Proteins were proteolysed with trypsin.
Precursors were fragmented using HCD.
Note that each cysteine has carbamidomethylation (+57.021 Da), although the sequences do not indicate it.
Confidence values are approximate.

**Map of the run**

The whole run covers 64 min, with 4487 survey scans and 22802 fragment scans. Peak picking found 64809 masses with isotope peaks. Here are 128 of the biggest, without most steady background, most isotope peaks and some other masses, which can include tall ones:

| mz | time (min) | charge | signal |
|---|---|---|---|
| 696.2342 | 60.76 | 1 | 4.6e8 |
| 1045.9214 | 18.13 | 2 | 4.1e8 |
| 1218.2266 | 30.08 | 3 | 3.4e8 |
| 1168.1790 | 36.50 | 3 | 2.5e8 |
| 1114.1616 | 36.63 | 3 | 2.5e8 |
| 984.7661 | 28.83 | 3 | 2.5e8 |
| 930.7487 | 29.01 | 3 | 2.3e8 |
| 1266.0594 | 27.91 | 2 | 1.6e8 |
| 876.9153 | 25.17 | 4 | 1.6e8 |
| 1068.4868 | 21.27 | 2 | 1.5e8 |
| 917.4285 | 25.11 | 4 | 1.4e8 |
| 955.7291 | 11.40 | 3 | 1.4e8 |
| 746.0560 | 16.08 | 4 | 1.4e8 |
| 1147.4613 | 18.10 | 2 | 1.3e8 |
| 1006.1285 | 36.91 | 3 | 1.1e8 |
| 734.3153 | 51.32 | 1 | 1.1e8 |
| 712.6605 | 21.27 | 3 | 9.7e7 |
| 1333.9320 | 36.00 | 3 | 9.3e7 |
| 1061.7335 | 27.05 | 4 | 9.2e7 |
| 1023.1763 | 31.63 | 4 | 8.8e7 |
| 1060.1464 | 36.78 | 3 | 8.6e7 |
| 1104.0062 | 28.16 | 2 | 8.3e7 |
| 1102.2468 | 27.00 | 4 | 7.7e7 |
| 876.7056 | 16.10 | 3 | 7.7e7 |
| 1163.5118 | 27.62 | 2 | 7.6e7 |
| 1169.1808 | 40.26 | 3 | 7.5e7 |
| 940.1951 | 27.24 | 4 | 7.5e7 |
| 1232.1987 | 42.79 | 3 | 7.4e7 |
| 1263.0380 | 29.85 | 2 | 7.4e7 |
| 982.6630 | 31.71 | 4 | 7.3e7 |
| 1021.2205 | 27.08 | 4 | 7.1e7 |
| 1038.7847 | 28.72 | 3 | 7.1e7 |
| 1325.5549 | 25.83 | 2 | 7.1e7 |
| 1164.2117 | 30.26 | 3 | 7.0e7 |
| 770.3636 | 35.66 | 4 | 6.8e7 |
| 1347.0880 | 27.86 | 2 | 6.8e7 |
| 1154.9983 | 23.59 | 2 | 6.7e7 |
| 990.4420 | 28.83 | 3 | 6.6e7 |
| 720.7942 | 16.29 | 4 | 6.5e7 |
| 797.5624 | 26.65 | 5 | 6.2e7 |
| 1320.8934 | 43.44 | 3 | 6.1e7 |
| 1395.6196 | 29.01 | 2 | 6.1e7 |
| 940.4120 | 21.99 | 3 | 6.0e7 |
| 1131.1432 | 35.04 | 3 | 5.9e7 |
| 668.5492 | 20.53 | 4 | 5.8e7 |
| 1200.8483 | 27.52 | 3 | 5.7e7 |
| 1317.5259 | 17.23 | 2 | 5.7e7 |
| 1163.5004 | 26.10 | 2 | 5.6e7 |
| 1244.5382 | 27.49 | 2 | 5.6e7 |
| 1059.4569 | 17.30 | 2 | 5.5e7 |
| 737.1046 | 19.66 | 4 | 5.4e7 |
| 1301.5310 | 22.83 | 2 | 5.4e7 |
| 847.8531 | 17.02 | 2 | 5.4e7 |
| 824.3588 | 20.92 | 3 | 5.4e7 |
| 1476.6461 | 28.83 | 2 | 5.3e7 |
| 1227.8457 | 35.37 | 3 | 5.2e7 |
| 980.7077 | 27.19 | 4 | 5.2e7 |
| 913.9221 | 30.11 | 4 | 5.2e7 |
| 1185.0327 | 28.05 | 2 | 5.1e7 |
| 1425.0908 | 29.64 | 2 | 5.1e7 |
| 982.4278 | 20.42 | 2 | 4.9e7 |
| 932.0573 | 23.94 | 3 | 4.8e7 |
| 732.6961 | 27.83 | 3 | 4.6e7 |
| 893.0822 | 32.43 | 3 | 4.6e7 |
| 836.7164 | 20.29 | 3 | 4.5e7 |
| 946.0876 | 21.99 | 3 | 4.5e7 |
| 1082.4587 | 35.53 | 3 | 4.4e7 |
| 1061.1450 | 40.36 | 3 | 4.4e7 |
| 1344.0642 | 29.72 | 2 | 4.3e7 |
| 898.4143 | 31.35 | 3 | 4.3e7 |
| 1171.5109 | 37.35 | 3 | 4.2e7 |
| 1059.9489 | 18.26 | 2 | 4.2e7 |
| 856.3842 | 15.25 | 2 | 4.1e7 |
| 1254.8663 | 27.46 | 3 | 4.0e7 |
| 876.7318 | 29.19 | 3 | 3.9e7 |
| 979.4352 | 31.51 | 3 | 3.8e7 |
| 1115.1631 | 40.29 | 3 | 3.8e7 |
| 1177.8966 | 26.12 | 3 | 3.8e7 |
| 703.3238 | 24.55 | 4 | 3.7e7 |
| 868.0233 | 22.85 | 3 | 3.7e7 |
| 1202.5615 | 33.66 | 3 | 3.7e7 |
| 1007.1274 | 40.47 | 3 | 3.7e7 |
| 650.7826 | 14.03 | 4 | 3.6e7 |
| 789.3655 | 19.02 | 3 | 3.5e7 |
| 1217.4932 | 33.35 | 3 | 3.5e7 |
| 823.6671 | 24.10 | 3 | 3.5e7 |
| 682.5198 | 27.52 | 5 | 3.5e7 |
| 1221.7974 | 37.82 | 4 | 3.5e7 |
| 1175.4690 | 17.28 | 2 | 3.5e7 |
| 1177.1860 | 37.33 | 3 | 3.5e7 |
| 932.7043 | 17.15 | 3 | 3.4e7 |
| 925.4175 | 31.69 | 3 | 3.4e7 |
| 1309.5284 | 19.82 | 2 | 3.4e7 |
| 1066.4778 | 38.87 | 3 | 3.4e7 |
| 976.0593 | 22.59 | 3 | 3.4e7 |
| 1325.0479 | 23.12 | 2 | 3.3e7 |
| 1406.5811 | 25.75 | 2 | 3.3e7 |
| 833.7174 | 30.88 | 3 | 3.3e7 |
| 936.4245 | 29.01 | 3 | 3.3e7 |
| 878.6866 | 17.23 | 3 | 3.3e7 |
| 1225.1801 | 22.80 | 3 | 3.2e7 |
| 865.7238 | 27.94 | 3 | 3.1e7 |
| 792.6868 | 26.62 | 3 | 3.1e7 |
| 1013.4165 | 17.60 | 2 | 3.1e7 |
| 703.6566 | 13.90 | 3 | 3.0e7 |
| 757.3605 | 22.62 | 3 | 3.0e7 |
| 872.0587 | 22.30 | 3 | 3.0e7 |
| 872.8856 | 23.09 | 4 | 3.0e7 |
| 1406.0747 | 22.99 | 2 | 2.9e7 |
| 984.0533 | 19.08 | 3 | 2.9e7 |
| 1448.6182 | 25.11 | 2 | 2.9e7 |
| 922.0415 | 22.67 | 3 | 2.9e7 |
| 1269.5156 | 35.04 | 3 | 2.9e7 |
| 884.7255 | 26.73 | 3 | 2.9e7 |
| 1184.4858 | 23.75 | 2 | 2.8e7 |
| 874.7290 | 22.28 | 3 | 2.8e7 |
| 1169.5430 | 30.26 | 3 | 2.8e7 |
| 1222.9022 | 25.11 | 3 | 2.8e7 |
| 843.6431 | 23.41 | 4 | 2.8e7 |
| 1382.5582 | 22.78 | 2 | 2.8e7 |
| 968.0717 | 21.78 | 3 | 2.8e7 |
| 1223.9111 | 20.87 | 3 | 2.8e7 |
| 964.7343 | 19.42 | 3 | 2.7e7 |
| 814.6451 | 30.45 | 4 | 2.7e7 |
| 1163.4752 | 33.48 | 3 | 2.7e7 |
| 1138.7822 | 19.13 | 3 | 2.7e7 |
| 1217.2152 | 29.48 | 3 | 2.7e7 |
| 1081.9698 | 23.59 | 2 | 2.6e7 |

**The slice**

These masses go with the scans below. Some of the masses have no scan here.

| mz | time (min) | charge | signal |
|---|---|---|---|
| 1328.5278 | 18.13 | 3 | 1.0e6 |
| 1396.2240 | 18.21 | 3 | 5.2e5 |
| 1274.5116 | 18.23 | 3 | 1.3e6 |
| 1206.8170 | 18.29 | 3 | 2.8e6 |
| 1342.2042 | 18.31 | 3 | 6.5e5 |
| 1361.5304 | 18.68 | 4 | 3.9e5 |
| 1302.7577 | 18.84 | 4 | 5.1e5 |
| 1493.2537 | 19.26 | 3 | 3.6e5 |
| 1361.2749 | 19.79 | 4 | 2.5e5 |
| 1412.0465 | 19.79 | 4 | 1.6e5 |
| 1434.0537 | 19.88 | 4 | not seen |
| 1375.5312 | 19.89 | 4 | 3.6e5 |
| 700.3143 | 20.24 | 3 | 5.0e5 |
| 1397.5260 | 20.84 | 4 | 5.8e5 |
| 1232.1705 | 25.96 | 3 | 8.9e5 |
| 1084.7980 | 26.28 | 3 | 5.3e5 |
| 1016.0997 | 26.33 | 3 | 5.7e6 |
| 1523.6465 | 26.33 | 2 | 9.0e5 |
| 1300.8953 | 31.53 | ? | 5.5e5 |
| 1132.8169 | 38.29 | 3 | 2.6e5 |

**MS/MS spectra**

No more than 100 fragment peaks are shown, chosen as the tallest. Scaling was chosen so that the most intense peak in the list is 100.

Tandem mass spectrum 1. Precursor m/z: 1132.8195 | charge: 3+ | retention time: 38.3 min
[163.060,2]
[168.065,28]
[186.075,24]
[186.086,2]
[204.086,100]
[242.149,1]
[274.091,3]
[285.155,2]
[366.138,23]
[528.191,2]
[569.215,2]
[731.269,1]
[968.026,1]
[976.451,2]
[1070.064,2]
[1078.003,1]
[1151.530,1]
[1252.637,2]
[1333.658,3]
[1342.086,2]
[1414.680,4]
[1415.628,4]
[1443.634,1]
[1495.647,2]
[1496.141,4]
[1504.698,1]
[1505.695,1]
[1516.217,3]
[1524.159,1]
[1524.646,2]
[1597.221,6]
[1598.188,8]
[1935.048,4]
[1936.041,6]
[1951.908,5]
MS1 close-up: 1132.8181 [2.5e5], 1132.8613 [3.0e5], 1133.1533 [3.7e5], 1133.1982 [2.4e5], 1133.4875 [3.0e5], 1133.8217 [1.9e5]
Candidate: not identified

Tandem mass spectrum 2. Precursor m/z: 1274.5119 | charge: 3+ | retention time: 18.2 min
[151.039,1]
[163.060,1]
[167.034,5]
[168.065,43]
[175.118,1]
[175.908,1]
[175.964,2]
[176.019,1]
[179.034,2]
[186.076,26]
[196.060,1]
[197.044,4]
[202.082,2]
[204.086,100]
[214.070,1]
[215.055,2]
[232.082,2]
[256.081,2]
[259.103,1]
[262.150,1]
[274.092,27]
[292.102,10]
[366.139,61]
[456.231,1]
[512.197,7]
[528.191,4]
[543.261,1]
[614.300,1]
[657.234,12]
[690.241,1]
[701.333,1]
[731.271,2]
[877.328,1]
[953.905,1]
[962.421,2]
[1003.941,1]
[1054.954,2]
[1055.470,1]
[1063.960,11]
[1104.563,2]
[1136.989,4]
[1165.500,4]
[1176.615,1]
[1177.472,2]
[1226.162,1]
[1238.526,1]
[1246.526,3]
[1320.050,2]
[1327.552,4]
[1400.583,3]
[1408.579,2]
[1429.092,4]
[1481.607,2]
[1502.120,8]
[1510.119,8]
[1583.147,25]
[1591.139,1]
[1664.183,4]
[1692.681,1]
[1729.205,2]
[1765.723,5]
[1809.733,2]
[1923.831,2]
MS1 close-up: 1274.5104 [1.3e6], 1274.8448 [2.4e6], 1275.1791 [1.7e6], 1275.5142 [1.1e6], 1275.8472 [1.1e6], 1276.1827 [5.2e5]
Candidate: NSGLYTCQAN[Glycan:HexNAc4Hex4Fuc1NeuAc1]NSASGHSR
Assignment confidence: 90%
Matched peaks: 175.118 y1+, 262.150 y2+, 456.231 y4+, 543.261 y5+, 614.300 y6+, 701.333 y7+, 202.082 b2+, 259.103 b3+, 168.065 oxonium HexNAc-2H2O, 186.076 oxonium HexNAc-H2O, 204.086 oxonium HexNAc, 274.092 oxonium NeuAc-H2O, 292.102 oxonium NeuAc, 366.139 oxonium HexHexNAc, 512.197 oxonium HexHexNAcFuc, 528.191 oxonium Hex2HexNAc, 657.234 oxonium HexHexNAcNeuAc, 962.421 Y0++, 1063.960 Y1++, 1136.989 Y1+Fuc++, 1165.500 Y2++, 1238.526 Y2+Fuc++, 1246.526 Y3++, 1327.552 Y4++, 1408.579 Y5++, 1923.831 Y0+

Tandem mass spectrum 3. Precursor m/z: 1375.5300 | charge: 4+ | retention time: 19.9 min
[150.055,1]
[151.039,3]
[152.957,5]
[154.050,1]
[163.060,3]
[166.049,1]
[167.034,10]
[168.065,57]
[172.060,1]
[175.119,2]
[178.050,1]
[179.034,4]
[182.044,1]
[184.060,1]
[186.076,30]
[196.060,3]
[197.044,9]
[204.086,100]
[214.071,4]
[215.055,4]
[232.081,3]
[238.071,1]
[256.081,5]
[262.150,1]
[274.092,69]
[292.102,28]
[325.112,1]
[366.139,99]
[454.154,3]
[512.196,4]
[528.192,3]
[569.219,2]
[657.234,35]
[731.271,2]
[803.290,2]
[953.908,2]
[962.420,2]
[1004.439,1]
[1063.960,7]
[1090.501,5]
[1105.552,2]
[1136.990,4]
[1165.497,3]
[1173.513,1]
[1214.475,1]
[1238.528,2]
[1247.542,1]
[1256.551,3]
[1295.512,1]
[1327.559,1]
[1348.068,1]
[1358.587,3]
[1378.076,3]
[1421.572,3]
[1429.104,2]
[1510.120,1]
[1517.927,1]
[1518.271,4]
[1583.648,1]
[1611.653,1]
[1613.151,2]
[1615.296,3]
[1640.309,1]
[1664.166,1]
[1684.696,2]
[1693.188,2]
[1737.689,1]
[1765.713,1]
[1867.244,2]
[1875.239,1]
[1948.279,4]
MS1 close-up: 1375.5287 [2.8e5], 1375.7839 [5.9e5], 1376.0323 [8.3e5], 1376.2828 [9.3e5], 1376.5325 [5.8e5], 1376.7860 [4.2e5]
Candidate: unknown

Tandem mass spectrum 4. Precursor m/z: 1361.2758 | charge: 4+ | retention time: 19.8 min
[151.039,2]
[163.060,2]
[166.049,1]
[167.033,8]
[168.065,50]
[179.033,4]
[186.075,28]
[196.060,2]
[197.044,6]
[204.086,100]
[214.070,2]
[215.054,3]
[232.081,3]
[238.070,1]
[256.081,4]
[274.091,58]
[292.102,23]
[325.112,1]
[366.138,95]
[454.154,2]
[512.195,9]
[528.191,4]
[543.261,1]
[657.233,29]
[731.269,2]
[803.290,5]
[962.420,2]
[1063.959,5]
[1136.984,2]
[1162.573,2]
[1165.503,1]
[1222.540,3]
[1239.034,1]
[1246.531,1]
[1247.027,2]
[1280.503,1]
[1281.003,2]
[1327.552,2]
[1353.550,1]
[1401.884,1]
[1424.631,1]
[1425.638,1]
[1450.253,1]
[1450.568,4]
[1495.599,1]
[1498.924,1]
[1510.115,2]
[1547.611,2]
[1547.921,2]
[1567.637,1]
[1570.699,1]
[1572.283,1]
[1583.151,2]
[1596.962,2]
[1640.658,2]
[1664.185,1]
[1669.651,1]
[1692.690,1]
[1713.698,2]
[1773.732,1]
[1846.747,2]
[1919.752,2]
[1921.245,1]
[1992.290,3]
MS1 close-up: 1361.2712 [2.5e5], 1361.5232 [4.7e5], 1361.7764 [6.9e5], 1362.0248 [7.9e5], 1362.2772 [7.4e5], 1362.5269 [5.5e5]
Candidate: no confident match

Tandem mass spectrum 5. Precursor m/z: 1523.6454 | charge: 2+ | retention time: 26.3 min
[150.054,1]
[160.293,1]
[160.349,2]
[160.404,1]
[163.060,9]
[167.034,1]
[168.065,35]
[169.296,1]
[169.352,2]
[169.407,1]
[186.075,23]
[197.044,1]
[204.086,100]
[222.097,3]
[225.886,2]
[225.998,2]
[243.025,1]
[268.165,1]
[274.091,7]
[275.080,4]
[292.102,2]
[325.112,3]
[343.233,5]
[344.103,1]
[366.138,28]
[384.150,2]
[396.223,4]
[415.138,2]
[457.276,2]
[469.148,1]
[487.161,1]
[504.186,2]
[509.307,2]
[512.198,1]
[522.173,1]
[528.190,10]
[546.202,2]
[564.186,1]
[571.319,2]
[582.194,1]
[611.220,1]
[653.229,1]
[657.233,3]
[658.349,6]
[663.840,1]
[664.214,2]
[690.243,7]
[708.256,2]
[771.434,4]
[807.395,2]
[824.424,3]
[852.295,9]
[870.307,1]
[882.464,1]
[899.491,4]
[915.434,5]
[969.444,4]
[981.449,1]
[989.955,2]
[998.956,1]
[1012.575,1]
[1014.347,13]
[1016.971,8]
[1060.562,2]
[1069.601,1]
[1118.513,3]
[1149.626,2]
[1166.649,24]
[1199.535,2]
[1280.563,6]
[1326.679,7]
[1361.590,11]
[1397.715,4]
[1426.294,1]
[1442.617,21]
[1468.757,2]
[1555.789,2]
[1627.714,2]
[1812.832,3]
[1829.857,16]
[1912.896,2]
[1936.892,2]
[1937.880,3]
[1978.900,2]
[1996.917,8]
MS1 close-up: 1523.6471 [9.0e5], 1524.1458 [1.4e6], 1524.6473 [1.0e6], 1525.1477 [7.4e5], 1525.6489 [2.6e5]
Candidate: NCSAACPGLQLSNNPVK carrying about 1216 Da of N-glycan of unsettled composition
Assignment confidence: 90%
Matched peaks: 343.233 y3+, 457.276 y4+, 571.319 y5+, 658.349 y6+, 771.434 y7+, 899.491 y8+, 1012.575 y9+, 1069.601 y10+, 1166.649 y11+, 1326.679 y12+, 663.840 y12++, 1397.715 y13+, 1468.757 y14+, 1555.789 y15+, 275.080 b2+, 504.186 b5+, 664.214 b6+, 882.464 y8-NH3+, 1149.626 y11-NH3+, 344.103 b3-H2O+, 415.138 b4-H2O+, 487.161 b5-NH3+, 168.065 oxonium HexNAc-2H2O, 186.075 oxonium HexNAc-H2O, 204.086 oxonium HexNAc, 366.138 oxonium HexHexNAc, 528.190 oxonium Hex2HexNAc, 915.434 Y0++, 1016.971 Y1++, 1118.513 Y2++, 1199.535 Y3++, 1280.563 Y4++, 1361.590 Y5++, 1829.857 Y0+, 268.165 internal-PGL, 396.223 internal-PGLQ, 509.307 internal-PGLQL

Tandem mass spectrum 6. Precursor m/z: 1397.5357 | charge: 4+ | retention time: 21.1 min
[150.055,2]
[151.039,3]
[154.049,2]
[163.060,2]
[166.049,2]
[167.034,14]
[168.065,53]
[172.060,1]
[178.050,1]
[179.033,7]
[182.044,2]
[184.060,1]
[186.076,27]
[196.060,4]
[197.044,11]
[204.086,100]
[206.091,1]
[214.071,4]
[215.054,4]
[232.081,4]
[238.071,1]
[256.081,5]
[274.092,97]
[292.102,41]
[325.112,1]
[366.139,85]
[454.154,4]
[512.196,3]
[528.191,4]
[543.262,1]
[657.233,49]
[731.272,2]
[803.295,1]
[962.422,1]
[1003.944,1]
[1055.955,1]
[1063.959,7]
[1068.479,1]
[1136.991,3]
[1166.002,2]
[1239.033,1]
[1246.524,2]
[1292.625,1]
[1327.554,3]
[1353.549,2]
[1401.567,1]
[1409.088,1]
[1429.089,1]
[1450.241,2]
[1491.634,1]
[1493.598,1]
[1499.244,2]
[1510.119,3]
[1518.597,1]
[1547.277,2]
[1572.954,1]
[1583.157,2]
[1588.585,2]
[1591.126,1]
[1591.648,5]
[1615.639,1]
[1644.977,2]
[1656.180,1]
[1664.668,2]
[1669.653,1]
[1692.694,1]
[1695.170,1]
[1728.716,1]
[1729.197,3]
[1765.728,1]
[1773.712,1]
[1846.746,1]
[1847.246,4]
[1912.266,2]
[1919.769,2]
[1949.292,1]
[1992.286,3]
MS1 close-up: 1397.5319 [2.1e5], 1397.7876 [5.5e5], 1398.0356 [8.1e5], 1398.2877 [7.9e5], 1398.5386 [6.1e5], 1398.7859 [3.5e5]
Candidate: unidentified

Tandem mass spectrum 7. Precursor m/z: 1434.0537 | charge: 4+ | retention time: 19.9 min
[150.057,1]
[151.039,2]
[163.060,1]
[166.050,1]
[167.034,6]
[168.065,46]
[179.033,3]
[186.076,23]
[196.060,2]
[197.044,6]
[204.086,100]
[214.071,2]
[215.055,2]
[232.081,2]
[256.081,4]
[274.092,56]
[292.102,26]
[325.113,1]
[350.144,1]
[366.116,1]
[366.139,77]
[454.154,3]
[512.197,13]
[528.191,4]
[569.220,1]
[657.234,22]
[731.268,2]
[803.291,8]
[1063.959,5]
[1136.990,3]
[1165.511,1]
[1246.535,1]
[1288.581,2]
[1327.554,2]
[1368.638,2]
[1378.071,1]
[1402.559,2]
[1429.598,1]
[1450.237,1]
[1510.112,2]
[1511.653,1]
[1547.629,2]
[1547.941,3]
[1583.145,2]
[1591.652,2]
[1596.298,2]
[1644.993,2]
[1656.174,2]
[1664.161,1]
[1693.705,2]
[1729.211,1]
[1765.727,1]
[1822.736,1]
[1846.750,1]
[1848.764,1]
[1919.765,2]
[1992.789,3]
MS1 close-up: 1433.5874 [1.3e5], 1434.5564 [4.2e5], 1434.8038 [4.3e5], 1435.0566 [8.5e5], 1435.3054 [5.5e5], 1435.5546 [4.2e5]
Candidate: no reliable match

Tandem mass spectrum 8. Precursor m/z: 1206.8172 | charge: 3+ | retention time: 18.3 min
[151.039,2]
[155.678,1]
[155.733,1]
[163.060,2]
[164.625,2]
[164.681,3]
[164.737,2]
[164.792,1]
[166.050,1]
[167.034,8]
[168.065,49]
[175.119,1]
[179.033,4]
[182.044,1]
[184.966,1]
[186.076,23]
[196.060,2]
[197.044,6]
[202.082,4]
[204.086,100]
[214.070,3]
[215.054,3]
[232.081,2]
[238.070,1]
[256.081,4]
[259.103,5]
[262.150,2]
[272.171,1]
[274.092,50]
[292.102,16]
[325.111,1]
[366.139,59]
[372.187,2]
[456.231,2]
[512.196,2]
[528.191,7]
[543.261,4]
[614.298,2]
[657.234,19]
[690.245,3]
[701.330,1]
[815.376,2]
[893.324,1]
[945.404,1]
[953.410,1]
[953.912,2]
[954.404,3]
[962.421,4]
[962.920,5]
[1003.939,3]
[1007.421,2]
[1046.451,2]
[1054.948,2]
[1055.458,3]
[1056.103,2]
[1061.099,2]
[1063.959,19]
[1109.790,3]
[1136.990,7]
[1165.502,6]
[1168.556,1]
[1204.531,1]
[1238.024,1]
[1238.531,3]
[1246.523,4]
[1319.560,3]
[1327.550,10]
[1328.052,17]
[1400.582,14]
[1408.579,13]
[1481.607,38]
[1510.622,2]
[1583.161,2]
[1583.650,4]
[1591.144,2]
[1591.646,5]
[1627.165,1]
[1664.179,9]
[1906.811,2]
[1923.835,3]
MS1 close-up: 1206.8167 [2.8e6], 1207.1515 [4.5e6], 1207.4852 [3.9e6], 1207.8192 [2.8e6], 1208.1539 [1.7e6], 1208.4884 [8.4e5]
Candidate: NSGLYTCQAN[Glycan:HexNAc3Hex4Fuc1NeuAc1]NSASGHSR
Assignment confidence: 90%
Matched peaks: 175.119 y1+, 262.150 y2+, 456.231 y4+, 543.261 y5+, 614.298 y6+, 701.330 y7+, 815.376 y8+, 202.082 b2+, 259.103 b3+, 372.187 b4+, 168.065 oxonium HexNAc-2H2O, 186.076 oxonium HexNAc-H2O, 204.086 oxonium HexNAc, 274.092 oxonium NeuAc-H2O, 292.102 oxonium NeuAc, 366.139 oxonium HexHexNAc, 512.196 oxonium HexHexNAcFuc, 528.191 oxonium Hex2HexNAc, 657.234 oxonium HexHexNAcNeuAc, 962.421 Y0++, 1063.959 Y1++, 1136.990 Y1+Fuc++, 1165.502 Y2++, 1238.531 Y2+Fuc++, 1246.523 Y3++, 1327.550 Y4++, 1408.579 Y5++, 1923.835 Y0+, 962.920 Y0++ M+1, 1328.052 Y4++ M+1

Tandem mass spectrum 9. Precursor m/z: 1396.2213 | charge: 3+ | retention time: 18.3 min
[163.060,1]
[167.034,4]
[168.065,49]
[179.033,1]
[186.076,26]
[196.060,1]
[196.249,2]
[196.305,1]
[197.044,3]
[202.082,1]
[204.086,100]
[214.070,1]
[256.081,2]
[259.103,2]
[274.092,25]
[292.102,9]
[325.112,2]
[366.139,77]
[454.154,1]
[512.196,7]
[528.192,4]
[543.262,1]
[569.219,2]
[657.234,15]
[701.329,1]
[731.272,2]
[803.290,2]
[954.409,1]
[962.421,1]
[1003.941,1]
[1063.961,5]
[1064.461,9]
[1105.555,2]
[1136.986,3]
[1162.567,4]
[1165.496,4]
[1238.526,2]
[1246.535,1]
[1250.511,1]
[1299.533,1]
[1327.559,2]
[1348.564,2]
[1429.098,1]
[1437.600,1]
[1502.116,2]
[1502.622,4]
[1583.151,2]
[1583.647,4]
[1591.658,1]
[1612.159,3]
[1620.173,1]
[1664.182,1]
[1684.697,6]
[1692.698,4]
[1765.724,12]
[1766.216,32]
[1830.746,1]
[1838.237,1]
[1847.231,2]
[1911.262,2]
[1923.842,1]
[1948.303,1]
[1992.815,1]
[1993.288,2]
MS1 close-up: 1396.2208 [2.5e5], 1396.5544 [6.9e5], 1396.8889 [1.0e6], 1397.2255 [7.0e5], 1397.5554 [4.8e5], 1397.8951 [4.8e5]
Candidate: NSGLYTCQAN[Glycan:HexNAc5Hex5Fuc1NeuAc1]NSASGHSR
Assignment confidence: 90%
Matched peaks: 543.262 y5+, 701.329 y7+, 202.082 b2+, 259.103 b3+, 168.065 oxonium HexNAc-2H2O, 186.076 oxonium HexNAc-H2O, 204.086 oxonium HexNAc, 274.092 oxonium NeuAc-H2O, 292.102 oxonium NeuAc, 366.139 oxonium HexHexNAc, 512.196 oxonium HexHexNAcFuc, 528.192 oxonium Hex2HexNAc, 657.234 oxonium HexHexNAcNeuAc, 962.421 Y0++, 1063.961 Y1++, 1136.986 Y1+Fuc++, 1165.496 Y2++, 1238.526 Y2+Fuc++, 1246.535 Y3++, 1327.559 Y4++, 1923.842 Y0+, 1064.461 Y1++ M+1

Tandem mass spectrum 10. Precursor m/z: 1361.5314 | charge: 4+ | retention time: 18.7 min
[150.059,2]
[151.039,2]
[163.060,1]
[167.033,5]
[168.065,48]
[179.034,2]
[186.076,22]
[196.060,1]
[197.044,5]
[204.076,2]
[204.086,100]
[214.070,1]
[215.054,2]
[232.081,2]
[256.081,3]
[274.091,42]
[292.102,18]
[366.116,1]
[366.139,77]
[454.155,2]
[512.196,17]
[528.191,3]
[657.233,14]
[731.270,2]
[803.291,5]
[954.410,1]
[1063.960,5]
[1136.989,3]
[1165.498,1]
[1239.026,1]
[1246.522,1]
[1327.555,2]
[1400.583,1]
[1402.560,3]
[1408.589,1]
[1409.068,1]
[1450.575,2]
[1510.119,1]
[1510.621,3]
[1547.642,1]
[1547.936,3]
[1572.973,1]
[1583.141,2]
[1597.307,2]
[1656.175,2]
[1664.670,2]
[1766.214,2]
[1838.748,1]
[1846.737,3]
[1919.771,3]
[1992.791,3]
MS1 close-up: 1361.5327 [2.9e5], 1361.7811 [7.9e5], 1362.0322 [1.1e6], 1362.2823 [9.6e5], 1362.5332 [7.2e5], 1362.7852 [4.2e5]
Candidate: unknown

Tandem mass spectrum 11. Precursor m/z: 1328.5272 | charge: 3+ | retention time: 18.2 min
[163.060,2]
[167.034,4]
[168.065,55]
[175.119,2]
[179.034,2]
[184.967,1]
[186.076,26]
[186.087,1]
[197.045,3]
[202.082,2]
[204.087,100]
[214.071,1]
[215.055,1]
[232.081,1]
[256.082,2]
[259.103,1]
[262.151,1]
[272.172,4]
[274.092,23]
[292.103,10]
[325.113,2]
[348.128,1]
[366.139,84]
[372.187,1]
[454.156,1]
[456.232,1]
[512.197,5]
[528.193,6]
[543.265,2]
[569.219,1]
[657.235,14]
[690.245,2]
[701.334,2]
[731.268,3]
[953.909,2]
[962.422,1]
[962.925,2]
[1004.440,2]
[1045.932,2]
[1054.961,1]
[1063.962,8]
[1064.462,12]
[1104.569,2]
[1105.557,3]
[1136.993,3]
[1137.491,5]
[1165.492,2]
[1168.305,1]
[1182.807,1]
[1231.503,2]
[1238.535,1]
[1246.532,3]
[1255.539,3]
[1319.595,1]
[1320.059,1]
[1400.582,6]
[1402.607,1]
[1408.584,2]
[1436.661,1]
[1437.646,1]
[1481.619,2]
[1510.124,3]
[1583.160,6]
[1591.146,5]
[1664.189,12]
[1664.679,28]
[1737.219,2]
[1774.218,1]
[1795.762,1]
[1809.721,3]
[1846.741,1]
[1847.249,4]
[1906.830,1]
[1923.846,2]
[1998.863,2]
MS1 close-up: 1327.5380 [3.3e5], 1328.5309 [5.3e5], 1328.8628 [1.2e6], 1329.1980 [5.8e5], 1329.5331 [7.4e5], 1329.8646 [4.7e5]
Candidate: NSGLYTCQAN[Glycan:HexNAc4Hex5Fuc1NeuAc1]NSASGHSR
Assignment confidence: 90%
Matched peaks: 175.119 y1+, 262.151 y2+, 456.232 y4+, 543.265 y5+, 701.334 y7+, 202.082 b2+, 259.103 b3+, 372.187 b4+, 168.065 oxonium HexNAc-2H2O, 186.076 oxonium HexNAc-H2O, 204.087 oxonium HexNAc, 274.092 oxonium NeuAc-H2O, 292.103 oxonium NeuAc, 366.139 oxonium HexHexNAc, 512.197 oxonium HexHexNAcFuc, 528.193 oxonium Hex2HexNAc, 657.235 oxonium HexHexNAcNeuAc, 962.422 Y0++, 1063.962 Y1++, 1136.993 Y1+Fuc++, 1165.492 Y2++, 1238.535 Y2+Fuc++, 1246.532 Y3++, 1408.584 Y5++, 1923.846 Y0+, 186.087 internal-AN, 962.925 Y0++ M+1, 1064.462 Y1++ M+1, 1137.491 Y1+Fuc++ M+1

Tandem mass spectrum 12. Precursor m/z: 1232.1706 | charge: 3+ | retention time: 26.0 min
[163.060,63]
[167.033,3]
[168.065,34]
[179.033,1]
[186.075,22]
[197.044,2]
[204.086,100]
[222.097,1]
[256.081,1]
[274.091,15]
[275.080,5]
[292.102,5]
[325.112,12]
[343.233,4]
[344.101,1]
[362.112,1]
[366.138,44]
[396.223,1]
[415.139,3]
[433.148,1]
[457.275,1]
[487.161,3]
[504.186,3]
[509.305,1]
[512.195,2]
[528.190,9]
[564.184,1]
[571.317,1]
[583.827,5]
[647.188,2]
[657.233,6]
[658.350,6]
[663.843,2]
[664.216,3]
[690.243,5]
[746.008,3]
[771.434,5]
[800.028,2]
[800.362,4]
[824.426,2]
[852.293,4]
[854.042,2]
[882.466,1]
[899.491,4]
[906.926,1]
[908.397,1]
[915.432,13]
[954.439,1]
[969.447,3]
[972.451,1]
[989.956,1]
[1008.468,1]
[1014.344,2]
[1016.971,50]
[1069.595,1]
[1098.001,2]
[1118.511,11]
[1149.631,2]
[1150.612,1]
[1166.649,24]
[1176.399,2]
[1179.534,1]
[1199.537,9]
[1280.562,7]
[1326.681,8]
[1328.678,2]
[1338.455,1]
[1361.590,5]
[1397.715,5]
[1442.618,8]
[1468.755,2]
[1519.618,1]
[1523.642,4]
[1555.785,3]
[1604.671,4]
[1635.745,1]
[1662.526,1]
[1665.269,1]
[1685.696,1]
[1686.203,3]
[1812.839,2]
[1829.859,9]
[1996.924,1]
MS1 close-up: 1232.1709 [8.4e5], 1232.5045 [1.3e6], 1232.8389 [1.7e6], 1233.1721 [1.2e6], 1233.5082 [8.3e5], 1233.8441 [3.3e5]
Candidate: NCSAACPGLQLSNNPVK, glycosylated (about 1865 Da of glycan, composition uncertain)
Assignment confidence: 90%
Matched peaks: 343.233 y3+, 457.275 y4+, 571.317 y5+, 658.350 y6+, 771.434 y7+, 899.491 y8+, 1069.595 y10+, 1166.649 y11+, 583.827 y11++, 1326.681 y12+, 663.843 y12++, 1397.715 y13+, 1468.755 y14+, 1555.785 y15+, 275.080 b2+, 362.112 b3+, 433.148 b4+, 504.186 b5+, 664.216 b6+, 882.466 y8-NH3+, 1149.631 y11-NH3+, 344.101 b3-H2O+, 415.139 b4-H2O+, 487.161 b5-NH3+, 647.188 b6-NH3+, 168.065 oxonium HexNAc-2H2O, 186.075 oxonium HexNAc-H2O, 204.086 oxonium HexNAc, 366.138 oxonium HexHexNAc, 528.190 oxonium Hex2HexNAc, 746.008 Y2+++, 800.028 Y3+++, 854.042 Y4+++, 915.432 Y0++, 1016.971 Y1++, 1118.511 Y2++, 1199.537 Y3++, 1280.562 Y4++, 1361.590 Y5++, 1829.859 Y0+, 396.223 internal-PGLQ, 509.305 internal-PGLQL, 800.362 Y3+++ M+1

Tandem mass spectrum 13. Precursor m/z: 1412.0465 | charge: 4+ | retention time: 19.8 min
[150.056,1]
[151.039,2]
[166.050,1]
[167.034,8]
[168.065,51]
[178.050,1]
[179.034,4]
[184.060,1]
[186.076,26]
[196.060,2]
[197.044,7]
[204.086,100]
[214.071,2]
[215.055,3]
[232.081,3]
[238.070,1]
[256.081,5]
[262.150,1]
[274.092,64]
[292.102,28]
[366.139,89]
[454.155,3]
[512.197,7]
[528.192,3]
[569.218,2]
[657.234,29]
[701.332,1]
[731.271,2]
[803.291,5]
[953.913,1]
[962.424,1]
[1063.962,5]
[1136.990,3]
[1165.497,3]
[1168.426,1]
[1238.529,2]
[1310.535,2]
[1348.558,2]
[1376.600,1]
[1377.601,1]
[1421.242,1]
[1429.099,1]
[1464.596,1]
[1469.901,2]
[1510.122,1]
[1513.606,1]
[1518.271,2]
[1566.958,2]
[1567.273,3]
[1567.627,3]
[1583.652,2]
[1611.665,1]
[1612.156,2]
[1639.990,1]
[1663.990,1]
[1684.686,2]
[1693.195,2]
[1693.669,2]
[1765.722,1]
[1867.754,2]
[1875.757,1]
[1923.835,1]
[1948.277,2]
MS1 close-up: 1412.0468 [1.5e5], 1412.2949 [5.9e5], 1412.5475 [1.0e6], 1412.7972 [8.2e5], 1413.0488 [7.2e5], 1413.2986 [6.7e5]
Candidate: unidentified

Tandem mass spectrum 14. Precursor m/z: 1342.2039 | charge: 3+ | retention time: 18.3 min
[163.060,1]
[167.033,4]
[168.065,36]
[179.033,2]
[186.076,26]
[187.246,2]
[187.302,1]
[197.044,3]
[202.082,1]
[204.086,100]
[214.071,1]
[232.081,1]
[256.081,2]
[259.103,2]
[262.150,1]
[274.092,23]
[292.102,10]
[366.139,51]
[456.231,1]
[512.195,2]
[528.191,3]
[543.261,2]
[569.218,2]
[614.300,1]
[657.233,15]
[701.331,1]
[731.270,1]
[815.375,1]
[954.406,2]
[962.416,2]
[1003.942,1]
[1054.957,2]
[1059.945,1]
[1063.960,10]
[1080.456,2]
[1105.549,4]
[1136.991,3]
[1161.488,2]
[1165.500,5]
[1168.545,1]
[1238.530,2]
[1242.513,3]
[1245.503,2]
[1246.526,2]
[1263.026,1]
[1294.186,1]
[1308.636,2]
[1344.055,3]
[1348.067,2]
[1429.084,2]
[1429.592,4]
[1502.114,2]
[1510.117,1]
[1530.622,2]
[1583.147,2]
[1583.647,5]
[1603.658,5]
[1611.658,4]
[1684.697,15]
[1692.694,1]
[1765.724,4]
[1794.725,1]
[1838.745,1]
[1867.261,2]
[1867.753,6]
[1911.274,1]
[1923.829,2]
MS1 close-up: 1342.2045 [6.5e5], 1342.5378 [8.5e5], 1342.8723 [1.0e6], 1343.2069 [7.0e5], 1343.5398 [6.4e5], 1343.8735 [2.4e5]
Candidate: NSGLYTCQAN[Glycan:HexNAc5Hex4Fuc1NeuAc1]NSASGHSR
Assignment confidence: 90%
Matched peaks: 262.150 y2+, 456.231 y4+, 543.261 y5+, 614.300 y6+, 701.331 y7+, 815.375 y8+, 202.082 b2+, 259.103 b3+, 168.065 oxonium HexNAc-2H2O, 186.076 oxonium HexNAc-H2O, 204.086 oxonium HexNAc, 274.092 oxonium NeuAc-H2O, 292.102 oxonium NeuAc, 366.139 oxonium HexHexNAc, 512.195 oxonium HexHexNAcFuc, 528.191 oxonium Hex2HexNAc, 657.233 oxonium HexHexNAcNeuAc, 962.416 Y0++, 1063.960 Y1++, 1136.991 Y1+Fuc++, 1165.500 Y2++, 1238.530 Y2+Fuc++, 1246.526 Y3++, 1923.829 Y0+

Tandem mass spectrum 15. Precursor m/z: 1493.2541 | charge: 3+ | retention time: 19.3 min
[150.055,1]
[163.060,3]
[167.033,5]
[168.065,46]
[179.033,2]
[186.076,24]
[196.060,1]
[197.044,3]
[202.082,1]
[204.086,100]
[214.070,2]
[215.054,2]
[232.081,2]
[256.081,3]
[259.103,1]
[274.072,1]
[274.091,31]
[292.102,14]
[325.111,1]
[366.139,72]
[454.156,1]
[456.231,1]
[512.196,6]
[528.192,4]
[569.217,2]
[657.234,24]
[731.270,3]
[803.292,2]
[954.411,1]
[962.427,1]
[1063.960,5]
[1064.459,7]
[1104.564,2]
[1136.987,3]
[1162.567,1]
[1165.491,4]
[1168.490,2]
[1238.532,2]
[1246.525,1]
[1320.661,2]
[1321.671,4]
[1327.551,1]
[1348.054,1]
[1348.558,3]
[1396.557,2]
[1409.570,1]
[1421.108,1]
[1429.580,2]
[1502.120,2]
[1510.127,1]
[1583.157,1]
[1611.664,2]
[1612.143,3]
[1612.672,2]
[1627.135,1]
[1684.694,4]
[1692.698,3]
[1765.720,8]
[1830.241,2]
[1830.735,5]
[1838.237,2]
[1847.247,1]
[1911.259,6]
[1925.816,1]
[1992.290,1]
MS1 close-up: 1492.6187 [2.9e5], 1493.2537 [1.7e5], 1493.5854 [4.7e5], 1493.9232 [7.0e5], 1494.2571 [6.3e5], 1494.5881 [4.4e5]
Candidate: unidentified

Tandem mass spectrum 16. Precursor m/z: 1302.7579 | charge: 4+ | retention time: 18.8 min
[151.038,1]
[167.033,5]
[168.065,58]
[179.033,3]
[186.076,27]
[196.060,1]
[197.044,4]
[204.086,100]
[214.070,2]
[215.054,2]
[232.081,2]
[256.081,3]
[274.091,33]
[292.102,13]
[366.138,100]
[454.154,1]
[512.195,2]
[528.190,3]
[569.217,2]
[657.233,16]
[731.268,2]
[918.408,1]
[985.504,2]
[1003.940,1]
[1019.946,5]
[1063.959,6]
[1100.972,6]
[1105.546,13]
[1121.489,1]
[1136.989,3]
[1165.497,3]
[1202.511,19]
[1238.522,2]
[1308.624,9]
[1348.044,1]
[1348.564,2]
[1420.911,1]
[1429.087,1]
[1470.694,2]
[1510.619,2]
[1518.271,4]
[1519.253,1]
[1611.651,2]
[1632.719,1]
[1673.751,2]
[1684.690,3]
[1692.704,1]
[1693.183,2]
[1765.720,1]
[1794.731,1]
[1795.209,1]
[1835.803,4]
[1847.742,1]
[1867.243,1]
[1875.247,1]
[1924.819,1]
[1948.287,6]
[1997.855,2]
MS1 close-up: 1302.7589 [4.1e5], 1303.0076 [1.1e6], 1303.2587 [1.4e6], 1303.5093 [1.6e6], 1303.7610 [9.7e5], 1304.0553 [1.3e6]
Candidate: unassigned

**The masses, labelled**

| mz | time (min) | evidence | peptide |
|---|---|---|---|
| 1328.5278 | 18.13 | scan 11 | NSGLYTCQAN[Glycan:HexNAc4Hex5Fuc1NeuAc1]NSASGHSR |
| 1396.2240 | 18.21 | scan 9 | NSGLYTCQAN[Glycan:HexNAc5Hex5Fuc1NeuAc1]NSASGHSR |
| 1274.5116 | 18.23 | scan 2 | NSGLYTCQAN[Glycan:HexNAc4Hex4Fuc1NeuAc1]NSASGHSR |
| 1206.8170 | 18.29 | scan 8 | NSGLYTCQAN[Glycan:HexNAc3Hex4Fuc1NeuAc1]NSASGHSR |
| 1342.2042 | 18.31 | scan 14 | NSGLYTCQAN[Glycan:HexNAc5Hex4Fuc1NeuAc1]NSASGHSR |
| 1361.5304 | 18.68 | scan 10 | not assigned |
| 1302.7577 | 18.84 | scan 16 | not assigned |
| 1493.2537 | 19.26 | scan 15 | not assigned |
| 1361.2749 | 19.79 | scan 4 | not assigned |
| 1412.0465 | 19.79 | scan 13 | not assigned |
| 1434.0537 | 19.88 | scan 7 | not assigned |
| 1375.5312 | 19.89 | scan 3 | not assigned |
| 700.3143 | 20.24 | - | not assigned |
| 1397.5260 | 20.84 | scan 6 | not assigned |
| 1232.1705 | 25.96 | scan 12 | NCSAACPGLQLSNNPVK with an N-glycan of about 1865 Da, composition not settled |
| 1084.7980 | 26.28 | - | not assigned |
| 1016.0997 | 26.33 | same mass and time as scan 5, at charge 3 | NCSAACPGLQLSNNPVK plus an N-glycan near 1216 Da; its composition is open |
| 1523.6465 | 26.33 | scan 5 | NCSAACPGLQLSNNPVK plus an N-glycan near 1216 Da; its composition is open |
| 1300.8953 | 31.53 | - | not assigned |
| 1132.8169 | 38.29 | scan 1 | not assigned |